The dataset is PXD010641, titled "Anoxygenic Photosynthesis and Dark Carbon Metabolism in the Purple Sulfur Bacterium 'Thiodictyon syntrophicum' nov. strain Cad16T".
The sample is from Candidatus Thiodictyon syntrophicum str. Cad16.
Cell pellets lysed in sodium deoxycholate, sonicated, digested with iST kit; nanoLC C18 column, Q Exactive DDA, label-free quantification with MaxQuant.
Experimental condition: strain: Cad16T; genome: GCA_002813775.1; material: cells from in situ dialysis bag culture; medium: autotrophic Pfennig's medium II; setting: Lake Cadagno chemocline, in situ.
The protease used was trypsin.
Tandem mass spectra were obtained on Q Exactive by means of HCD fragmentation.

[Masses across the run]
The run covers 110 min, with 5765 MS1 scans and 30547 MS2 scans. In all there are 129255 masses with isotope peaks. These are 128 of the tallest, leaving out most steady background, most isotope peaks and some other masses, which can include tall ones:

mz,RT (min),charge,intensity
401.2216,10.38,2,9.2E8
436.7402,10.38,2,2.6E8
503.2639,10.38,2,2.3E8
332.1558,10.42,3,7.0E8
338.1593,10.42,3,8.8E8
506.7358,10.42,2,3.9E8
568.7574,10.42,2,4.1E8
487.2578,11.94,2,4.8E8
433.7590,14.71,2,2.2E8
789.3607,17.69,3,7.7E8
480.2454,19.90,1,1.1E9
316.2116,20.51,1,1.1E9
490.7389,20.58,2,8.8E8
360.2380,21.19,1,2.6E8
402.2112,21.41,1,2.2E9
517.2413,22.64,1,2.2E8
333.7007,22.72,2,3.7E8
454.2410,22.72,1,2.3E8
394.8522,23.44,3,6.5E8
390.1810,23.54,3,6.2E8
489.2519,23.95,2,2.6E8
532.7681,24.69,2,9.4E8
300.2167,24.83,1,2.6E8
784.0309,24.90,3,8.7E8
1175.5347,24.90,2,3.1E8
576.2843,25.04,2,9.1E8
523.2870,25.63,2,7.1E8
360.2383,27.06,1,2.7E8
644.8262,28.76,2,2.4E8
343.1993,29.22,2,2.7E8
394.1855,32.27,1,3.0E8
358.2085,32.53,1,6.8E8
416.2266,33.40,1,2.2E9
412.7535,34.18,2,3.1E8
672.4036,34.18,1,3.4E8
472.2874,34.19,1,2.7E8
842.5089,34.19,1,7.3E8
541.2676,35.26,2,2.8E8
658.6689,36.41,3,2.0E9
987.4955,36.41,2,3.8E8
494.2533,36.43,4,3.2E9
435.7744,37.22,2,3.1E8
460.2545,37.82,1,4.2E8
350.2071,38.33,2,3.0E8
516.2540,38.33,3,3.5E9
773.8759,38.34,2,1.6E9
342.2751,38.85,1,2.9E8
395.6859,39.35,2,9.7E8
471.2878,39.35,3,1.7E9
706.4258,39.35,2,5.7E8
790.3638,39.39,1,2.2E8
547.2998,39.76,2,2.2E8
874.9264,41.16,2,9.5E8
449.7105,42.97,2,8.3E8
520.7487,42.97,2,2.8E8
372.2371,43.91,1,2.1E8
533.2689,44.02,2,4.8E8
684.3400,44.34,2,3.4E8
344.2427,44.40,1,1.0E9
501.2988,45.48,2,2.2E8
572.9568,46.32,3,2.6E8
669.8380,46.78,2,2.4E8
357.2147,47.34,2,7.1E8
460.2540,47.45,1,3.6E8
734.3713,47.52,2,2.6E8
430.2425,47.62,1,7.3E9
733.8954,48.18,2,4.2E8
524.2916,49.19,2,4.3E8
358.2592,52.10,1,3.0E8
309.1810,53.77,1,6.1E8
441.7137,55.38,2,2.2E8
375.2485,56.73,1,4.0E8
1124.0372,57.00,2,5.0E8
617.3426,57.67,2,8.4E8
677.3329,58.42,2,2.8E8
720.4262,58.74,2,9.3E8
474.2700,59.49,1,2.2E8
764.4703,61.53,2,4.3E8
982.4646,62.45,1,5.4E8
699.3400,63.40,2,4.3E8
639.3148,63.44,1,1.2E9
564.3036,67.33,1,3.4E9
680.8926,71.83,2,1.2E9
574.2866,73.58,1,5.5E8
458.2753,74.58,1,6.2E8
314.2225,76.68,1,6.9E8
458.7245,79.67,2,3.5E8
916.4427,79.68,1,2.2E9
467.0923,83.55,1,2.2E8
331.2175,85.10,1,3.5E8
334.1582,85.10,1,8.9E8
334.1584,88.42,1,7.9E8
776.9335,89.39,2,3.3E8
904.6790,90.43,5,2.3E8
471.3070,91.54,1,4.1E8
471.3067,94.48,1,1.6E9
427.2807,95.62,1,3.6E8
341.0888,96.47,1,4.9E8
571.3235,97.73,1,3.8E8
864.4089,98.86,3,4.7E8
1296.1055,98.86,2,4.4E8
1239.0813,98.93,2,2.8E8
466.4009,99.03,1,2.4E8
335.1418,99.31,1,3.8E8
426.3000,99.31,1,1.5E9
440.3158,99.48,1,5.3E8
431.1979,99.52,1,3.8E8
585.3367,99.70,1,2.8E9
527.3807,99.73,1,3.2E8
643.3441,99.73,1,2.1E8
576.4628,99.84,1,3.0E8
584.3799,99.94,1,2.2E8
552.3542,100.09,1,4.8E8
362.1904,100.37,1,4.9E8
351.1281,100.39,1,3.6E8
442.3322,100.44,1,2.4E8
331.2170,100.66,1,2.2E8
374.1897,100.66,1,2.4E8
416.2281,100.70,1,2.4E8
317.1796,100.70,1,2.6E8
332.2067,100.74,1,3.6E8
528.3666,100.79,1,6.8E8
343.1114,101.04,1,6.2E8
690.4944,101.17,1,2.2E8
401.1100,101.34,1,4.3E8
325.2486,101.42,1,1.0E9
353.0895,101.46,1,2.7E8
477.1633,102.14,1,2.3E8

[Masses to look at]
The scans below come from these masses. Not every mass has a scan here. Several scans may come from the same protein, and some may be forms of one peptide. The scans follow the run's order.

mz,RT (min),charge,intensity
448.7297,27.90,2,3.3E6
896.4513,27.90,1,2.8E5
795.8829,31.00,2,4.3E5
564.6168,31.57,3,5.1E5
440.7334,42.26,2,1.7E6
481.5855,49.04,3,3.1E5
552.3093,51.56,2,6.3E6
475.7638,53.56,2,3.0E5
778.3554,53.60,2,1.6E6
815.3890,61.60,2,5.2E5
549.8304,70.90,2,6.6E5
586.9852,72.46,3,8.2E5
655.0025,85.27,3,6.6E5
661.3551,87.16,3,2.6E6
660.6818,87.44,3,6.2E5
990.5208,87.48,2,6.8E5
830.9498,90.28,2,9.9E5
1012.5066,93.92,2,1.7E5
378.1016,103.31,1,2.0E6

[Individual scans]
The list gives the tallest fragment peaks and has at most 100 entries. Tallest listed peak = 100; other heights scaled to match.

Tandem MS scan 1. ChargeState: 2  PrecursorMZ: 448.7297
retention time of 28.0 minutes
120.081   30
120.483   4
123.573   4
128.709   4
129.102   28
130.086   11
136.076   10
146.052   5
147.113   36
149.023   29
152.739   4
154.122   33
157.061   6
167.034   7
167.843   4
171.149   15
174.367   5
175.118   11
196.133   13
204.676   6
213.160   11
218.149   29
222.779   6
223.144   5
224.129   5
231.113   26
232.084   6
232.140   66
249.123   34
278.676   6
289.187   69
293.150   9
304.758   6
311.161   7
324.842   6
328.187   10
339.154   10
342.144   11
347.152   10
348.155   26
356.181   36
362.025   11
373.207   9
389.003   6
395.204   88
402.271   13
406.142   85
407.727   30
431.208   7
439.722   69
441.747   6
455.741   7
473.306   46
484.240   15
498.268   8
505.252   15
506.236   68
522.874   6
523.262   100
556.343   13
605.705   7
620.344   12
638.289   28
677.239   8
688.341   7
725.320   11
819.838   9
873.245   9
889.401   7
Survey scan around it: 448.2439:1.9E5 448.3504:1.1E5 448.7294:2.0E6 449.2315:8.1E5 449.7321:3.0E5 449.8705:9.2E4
Hits:
1) EFM(ox)AIAAK, 99%
Protein: Phosphoserine aminotransferase (serC, A0A2K8UC07, Candidatus Thiodictyon)
Peaks accounted for: 120.081 F immonium, 129.102 y1-H2O, 130.086 y1-NH3, 147.113 y1, 218.149 y2, 249.123 a2, 289.187 y3, 402.271 y4, 406.142 b3-H2O, 439.722 precursor-H2O^2+, 473.306 y5, 556.343 y6-CH4SO, 620.344 y6

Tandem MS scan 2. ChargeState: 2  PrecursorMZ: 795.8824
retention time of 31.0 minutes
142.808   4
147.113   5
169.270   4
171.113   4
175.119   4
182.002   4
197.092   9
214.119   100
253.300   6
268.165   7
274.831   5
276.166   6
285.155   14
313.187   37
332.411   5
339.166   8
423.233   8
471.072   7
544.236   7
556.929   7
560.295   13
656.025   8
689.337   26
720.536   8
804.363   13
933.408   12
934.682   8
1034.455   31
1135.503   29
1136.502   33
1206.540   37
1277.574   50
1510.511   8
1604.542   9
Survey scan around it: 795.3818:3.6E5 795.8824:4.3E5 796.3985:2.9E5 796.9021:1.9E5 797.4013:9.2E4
Hits:
1) VNVAATTEDEHFTR with an M+1 precursor, 99%
Protein: Phosphoserine aminotransferase (serC, A0A2K8UC07, Candidatus Thiodictyon)
Peaks accounted for: 171.113 VA internal, 175.119 y1, 197.092 b2-NH3, 214.119 b2, 276.166 y2, 285.155 NVA internal, 313.187 b3, 423.233 y3, 560.295 y4, 689.337 y5, 804.363 y6, 933.408 y7, 1034.455 y8, 1135.503 y9, 1136.502 y9 13C, 1206.540 y10, 1277.574 y11

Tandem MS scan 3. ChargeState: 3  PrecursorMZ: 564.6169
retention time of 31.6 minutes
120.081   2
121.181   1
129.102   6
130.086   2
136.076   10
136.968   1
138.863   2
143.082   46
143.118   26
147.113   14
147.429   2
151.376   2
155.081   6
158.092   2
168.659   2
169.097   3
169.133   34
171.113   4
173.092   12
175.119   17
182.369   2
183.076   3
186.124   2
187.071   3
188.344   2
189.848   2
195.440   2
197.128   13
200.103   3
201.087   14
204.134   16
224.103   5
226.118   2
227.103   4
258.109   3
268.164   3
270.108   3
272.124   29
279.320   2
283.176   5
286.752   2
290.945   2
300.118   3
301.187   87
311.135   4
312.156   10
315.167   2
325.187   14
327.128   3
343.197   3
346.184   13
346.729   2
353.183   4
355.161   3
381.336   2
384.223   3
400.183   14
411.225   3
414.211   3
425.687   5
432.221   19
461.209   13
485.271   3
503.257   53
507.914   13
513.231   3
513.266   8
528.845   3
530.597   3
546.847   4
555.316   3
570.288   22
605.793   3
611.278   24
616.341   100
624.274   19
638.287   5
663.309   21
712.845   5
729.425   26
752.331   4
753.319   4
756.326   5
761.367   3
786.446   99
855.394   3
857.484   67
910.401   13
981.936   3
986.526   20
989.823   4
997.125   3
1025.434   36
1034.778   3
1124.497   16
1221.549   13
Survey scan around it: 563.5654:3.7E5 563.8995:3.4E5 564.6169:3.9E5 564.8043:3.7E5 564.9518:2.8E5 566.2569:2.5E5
Hits:
1) GLPVDASNPRDPGDPGK, 99%
Protein: Phosphoesterase (THSYN_06485, A0A2K8U4X3, Candidatus Thiodictyon)
Peaks accounted for: 129.102 y1-H2O, 130.086 y1-NH3, 143.118 a2, 147.113 y1, 171.113 b2, 186.124 y2-H2O, 204.134 y2, 268.164 b3, 283.176 y3-H2O, 301.187 y3, 507.914 y15^3+, 570.288 y6, 605.793 y12^2+, 663.309 y13^2+, 712.845 y14^2+, 761.367 y15^2+
Another precursor seems to contribute: AAEAGILAQER, 2+, precursor 564.80. Ions: 143.082 b2, 175.119 y1, 272.124 b3, 400.183 b5, 432.221 y3, 503.257 y4, 513.266 b6, 616.341 y5, 729.425 y6, 786.446 y7, 857.484 y8, 986.526 y9

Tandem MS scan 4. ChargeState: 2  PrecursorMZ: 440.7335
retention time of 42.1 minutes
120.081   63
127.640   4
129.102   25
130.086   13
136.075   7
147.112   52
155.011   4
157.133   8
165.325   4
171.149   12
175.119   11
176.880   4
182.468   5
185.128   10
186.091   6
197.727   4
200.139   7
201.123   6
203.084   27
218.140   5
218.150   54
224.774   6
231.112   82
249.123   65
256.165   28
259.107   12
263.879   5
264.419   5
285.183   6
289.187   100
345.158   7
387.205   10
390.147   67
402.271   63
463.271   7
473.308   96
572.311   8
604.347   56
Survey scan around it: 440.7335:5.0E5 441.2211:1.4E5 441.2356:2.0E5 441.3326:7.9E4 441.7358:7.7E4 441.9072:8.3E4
Against scan 1, this peptide measures about 15.99 Da lighter. Shared peaks include scan 1's y1, y2, y3, y4 and y5. Moved by the same mass: that scan's y6 to 604.347.
Hits:
1) EFMAIAAK, 99%
Protein: Phosphoserine aminotransferase (serC, A0A2K8UC07, Candidatus Thiodictyon)
Peaks accounted for: 120.081 F immonium, 129.102 y1-H2O, 130.086 y1-NH3, 147.112 y1, 157.133 AI-CO internal, 185.128 AI internal, 200.139 y2-H2O, 201.123 y2-NH3, 203.084 MA internal, 218.150 y2, 249.123 a2, 256.165 AIA internal, 259.107 b2-H2O, 289.187 y3, 387.205 MAIA internal, 390.147 b3-H2O, 402.271 y4, 473.308 y5, 604.347 y6

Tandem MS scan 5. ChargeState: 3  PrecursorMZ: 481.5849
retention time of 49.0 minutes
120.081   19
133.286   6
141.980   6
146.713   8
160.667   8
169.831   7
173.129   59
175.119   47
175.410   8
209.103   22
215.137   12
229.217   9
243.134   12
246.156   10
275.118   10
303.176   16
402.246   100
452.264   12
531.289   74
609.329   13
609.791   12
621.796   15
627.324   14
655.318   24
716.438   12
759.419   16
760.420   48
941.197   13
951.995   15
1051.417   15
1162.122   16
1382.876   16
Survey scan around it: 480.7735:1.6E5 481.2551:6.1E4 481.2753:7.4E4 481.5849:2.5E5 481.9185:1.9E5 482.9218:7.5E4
Hits:
1) AHLEGFGSLEGVAR, 90%
Protein: UDP-N-acetylmuramoyl-tripeptide--D-alanyl-D-alanine ligase (murF, A0A2K8U3F0, Candidatus Thiodictyon)
Peaks accounted for: 120.081 F immonium, 175.119 y1, 209.103 b2, 215.137 LE-CO internal, 243.134 LE internal, 246.156 y2, 402.246 y4, 531.289 y5, 627.324 a6, 655.318 b6

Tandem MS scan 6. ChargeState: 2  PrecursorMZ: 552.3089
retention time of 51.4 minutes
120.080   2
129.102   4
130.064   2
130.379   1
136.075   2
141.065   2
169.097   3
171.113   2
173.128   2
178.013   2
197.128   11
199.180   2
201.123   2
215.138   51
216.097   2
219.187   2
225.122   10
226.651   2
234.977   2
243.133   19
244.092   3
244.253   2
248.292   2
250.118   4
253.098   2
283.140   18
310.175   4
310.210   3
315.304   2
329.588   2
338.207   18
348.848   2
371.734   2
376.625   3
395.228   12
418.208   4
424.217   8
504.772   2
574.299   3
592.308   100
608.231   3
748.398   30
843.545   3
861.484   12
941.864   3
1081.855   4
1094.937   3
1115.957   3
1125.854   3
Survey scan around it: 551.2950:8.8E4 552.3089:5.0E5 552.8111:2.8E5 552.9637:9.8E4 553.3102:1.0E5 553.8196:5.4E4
Hits:
1) ELLGVPANYK, 99%
Protein: Phosphoserine aminotransferase (serC, A0A2K8UC07, Candidatus Thiodictyon)
Peaks accounted for: 129.102 y1-H2O, 136.075 Y immonium, 169.097 PA internal, 171.113 LG internal, 197.128 VP internal, 215.138 a2, 225.122 b2-H2O, 243.133 b2, 283.140 PAN internal, 310.175 y2, 338.207 b3-H2O, 395.228 b4-H2O, 424.217 y3, 592.308 y5, 748.398 y7, 861.484 y8

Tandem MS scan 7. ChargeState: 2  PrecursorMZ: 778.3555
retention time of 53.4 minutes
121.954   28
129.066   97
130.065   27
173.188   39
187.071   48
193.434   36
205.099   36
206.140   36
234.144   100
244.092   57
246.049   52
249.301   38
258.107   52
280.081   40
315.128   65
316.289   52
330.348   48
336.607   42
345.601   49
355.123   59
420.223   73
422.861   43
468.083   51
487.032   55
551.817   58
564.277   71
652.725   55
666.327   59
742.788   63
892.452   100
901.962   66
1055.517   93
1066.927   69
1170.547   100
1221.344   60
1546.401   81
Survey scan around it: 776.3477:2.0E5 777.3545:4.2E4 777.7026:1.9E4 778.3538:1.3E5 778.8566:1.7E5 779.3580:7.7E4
Hits:
1) GAEGADYLNTGSWSK, 99%
Protein: Phosphoserine aminotransferase (serC, A0A2K8UC07, Candidatus Thiodictyon)
Peaks accounted for: 129.066 b2, 234.144 y2, 244.092 GAD internal, 258.107 b3, 315.128 b4, 420.223 y3, 564.277 y5, 892.452 y8, 1055.517 y9, 1170.547 y10

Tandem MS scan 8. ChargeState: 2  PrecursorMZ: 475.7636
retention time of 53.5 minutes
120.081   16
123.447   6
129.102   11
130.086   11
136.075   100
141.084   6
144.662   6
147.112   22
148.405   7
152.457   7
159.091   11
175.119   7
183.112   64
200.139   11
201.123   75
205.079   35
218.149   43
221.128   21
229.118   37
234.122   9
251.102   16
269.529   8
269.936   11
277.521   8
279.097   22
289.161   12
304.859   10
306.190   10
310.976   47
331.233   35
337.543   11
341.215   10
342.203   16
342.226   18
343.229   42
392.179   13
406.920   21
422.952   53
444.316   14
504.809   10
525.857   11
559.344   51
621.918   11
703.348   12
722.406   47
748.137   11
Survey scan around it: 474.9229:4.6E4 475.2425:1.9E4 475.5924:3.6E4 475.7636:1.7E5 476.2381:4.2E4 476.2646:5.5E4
Hits:
1) EVYDILAK, 99%
Protein: Phosphoesterase (THSYN_06485, A0A2K8U4X3, Candidatus Thiodictyon)
Peaks accounted for: 129.102 y1-H2O, 130.086 y1-NH3, 136.075 Y immonium, 147.112 y1, 200.139 y2-H2O, 201.123 a2, 218.149 y2, 229.118 b2, 251.102 YD-CO internal, 279.097 YD internal, 331.233 y3, 342.203 DIL internal, 392.179 b3, 444.316 y4, 559.344 y5, 722.406 y6

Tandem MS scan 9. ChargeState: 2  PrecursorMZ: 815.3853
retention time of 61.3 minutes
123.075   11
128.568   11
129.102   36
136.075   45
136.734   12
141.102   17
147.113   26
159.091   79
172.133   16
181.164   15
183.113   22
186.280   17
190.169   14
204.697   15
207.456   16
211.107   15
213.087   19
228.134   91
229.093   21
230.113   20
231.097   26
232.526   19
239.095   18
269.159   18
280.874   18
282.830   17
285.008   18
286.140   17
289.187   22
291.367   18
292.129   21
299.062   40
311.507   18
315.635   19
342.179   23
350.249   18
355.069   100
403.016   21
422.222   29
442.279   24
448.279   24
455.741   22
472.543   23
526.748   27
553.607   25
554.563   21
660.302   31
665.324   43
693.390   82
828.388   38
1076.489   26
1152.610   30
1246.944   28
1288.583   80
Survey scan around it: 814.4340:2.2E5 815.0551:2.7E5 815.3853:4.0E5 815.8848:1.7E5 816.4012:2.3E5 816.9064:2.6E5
Hits:
1) INNPDFTYGWSTSK, 99%
Protein: Phosphoesterase (THSYN_06485, A0A2K8U4X3, Candidatus Thiodictyon)
Peaks accounted for: 129.102 y1-H2O, 136.075 Y immonium, 147.113 y1, 159.091 W immonium, 211.107 b2-NH3, 228.134 b2, 342.179 b3, 422.222 y4, 665.324 y6, 828.388 y7, 1288.583 y11

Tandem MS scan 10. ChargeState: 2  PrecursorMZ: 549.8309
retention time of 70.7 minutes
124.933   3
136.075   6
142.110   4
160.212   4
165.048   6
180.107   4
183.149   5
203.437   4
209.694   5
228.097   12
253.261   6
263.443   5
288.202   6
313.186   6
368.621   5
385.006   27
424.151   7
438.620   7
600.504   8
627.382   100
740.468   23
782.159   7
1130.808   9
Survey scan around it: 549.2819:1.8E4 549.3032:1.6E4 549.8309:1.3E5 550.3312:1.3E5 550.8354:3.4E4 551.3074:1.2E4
Hits:
1) GSTLLPLELR, 85%
Protein: UDP-N-acetylmuramoyl-tripeptide--D-alanyl-D-alanine ligase (murF, A0A2K8U3F0, Candidatus Thiodictyon)
Peaks accounted for: 228.097 b3-H2O, 288.202 y2, 627.382 y5, 740.468 y6

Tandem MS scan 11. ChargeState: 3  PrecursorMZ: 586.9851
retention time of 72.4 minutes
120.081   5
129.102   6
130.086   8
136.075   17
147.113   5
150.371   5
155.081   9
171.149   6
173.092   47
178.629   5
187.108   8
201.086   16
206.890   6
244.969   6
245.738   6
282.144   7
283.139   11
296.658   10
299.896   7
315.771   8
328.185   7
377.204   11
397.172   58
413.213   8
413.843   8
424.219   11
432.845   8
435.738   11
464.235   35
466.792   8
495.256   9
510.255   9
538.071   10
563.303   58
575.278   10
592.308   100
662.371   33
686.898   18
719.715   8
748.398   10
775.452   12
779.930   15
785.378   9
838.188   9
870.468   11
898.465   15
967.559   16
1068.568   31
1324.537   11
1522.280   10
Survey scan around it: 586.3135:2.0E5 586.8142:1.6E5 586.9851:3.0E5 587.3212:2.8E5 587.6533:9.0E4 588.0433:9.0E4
Compared with scan 6, the neutral mass is about 655.33 Da heavier. Recurring here: that scan's y3, y5 and y7. Moved by the same mass: scan 6's b2 to 898.465 (b8 here).
Hits:
1) AEADLRELLGVPANYK, 99%
Protein: Phosphoserine aminotransferase (serC, A0A2K8UC07, Candidatus Thiodictyon)
Peaks accounted for: 129.102 y1-H2O, 130.086 y1-NH3, 136.075 Y immonium, 147.113 y1, 173.092 a2, 201.086 b2, 283.139 PAN internal, 296.658 y5^2+, 424.219 y3, 495.256 y4, 563.303 y15^3+, 575.278 y5-NH3, 592.308 y5, 686.898 y12^2+, 748.398 y7, 779.930 y14^2+, 785.378 b7, 870.468 a8, 898.465 b8, 1068.568 b10

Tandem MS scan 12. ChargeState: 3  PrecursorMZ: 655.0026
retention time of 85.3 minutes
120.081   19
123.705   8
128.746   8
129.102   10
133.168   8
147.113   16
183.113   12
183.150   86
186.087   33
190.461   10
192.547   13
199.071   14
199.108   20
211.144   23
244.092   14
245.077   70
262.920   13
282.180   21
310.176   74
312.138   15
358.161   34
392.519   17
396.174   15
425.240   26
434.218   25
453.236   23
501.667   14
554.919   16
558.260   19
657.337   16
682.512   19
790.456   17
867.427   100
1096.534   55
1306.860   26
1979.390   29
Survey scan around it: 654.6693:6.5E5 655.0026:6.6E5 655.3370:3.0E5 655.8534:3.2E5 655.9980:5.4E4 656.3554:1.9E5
Hits:
1) EDLIGQPLAGTPTMLDYK with an M+1 precursor, 90%
Protein: Phosphoserine aminotransferase (serC, A0A2K8UC07, Candidatus Thiodictyon)
Peaks accounted for: 129.102 y1-H2O, 147.113 y1, 183.150 PL-CO internal, 186.087 GQ internal, 199.108 TP internal, 211.144 PL internal, 245.077 b2, 282.180 PLA internal, 310.176 y2, 358.161 b3, 434.218 y7^2+, 453.236 b4-H2O, 558.260 PTMLD internal, 867.427 y7, 1096.534 y10

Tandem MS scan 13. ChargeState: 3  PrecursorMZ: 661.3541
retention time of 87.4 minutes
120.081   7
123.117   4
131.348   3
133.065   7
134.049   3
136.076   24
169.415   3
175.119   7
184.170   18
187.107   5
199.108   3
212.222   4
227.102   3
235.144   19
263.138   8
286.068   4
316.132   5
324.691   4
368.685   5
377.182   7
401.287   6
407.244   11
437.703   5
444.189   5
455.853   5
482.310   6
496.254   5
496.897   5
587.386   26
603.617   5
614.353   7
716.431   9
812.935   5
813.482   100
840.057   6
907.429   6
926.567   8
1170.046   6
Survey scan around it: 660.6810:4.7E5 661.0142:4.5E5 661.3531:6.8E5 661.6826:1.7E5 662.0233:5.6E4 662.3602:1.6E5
Hits:
1) VYNFSAGPAM(ox)LPESVLLR with an M+2 precursor, 90%
Protein: Phosphoserine aminotransferase (serC, A0A2K8UC07, Candidatus Thiodictyon)
Peaks accounted for: 120.081 F immonium, 136.076 Y immonium, 175.119 y1, 187.107 SV internal, 199.108 PE-CO internal, 227.102 PE internal, 235.144 a2, 263.138 b2, 316.132 PAM(ox) internal, 377.182 b3, 401.287 y3, 407.244 y7^2+, 587.386 y5, 716.431 y6, 813.482 y7, 907.429 b9, 926.567 y8

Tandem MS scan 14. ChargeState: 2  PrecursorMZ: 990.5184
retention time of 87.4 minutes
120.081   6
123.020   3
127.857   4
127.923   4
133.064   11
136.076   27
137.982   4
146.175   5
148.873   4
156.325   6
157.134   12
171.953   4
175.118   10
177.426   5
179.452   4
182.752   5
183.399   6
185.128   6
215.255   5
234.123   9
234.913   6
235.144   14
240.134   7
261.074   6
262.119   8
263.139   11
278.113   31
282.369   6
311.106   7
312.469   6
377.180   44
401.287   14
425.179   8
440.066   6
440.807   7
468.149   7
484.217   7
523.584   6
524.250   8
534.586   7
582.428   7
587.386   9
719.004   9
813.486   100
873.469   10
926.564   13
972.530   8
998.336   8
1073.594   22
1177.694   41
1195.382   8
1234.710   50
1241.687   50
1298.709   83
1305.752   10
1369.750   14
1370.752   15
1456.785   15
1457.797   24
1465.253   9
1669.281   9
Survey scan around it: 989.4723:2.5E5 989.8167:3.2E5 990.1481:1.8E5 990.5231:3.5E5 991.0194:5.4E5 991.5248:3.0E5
Hits:
1) VYNFSAGPAM(ox)LPESVLLR, 99%
Protein: Phosphoserine aminotransferase (serC, A0A2K8UC07, Candidatus Thiodictyon)
Peaks accounted for: 120.081 F immonium, 136.076 Y immonium, 175.118 y1, 234.123 NF-CO internal, 235.144 a2, 262.119 NF internal, 263.139 b2, 278.113 YN internal, 377.180 b3, 401.287 y3, 425.179 YNF internal, 524.250 b4, 587.386 y5, 813.486 y7, 926.564 y8, 1073.594 y9, 1177.694 y11-CH4SO, 1234.710 y12-CH4SO, 1241.687 y11, 1298.709 y12, 1305.752 y13-CH4SO, 1369.750 y13, 1370.752 y13 13C, 1456.785 y14, 1457.797 y14 13C

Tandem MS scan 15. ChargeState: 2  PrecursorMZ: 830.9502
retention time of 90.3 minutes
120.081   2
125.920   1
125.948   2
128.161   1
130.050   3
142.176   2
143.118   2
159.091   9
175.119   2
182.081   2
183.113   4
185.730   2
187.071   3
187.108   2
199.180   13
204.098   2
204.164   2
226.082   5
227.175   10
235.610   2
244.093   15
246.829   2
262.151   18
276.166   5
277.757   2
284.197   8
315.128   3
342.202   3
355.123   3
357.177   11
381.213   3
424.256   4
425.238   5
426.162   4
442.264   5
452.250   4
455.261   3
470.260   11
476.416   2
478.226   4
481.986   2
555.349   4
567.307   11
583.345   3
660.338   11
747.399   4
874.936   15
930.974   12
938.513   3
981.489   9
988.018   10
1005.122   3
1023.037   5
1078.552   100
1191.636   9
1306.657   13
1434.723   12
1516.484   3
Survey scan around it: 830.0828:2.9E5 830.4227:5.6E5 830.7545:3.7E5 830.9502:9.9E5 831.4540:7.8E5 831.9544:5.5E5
Hits:
1) LLGADLPFSAVVTDSR, 99%
Protein: UDP-N-acetylmuramoyl-tripeptide--D-alanyl-D-alanine ligase (murF, A0A2K8U3F0, Candidatus Thiodictyon)
Peaks accounted for: 120.081 F immonium, 175.119 y1, 187.071 AD internal, 199.180 a2, 227.175 b2, 244.093 GAD internal, 262.151 y2, 284.197 b3, 357.177 LGAD internal, 442.264 a5, 452.250 b5-H2O, 470.260 b5, 478.226 y4, 555.349 a6, 583.345 b6, 747.399 y7, 1078.552 y10, 1191.636 y11, 1306.657 y12, 1434.723 y14

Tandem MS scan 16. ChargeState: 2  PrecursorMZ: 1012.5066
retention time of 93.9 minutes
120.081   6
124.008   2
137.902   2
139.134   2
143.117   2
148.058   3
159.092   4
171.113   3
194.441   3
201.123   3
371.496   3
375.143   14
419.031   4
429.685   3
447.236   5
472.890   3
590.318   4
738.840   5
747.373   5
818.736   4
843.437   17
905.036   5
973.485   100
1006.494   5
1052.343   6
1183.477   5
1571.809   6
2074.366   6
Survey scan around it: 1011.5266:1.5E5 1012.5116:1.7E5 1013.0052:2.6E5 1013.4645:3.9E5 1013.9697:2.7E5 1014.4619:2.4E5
Hits:
1) TVFELLDEAYPGEINWK, 90%
Protein: Phosphoesterase (THSYN_06485, A0A2K8U4X3, Candidatus Thiodictyon)
Peaks accounted for: 120.081 F immonium, 159.092 W immonium, 201.123 b2, 447.236 y3, 590.318 b5, 843.437 y7, 1006.494 y8

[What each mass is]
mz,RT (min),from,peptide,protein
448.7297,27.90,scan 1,EFM(ox)AIAAK,serC
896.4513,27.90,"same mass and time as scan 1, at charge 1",EFM(ox)AIAAK,serC
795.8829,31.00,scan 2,VNVAATTEDEHFTR with an M+1 precursor,serC
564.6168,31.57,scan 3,GLPVDASNPRDPGDPGK,Phosphoesterase (A0A2K8U4X3)
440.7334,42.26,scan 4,EFMAIAAK,serC
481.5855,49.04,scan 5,AHLEGFGSLEGVAR,murF
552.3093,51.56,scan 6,ELLGVPANYK,serC
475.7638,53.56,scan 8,EVYDILAK,Phosphoesterase (A0A2K8U4X3)
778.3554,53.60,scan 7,GAEGADYLNTGSWSK,serC
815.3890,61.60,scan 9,INNPDFTYGWSTSK,Phosphoesterase (A0A2K8U4X3)
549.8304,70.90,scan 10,GSTLLPLELR,murF
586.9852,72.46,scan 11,AEADLRELLGVPANYK,serC
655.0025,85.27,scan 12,EDLIGQPLAGTPTMLDYK with an M+1 precursor,serC
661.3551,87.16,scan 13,VYNFSAGPAM(ox)LPESVLLR with an M+2 precursor,serC
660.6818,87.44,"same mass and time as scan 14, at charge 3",VYNFSAGPAM(ox)LPESVLLR,serC
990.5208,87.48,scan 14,VYNFSAGPAM(ox)LPESVLLR,serC
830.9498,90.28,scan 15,LLGADLPFSAVVTDSR,murF
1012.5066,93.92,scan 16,TVFELLDEAYPGEINWK,Phosphoesterase (A0A2K8U4X3)
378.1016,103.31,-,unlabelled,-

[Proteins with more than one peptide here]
- Scans 1, 2, 4, 6, 7, 11, 12, 13 and 14: 7 peptides of Phosphoserine aminotransferase (serC, A0A2K8UC07, Candidatus Thiodictyon). These scans cover residues 4-21, 45-68, 90-104, 116-129 and 210-227 of its 360 residues.
- Scans 3, 8, 9 and 16: 4 peptides of Phosphoesterase (THSYN_06485, A0A2K8U4X3, Candidatus Thiodictyon). These scans cover residues 202-218, 350-363, 373-389 and 494-501 of its 683 residues.
- Scans 5, 10 and 15: 3 peptides of UDP-N-acetylmuramoyl-tripeptide--D-alanyl-D-alanine ligase (murF, A0A2K8U3F0, Candidatus Thiodictyon). These scans cover residues 15-30, 184-197 and 269-278 of its 452 residues.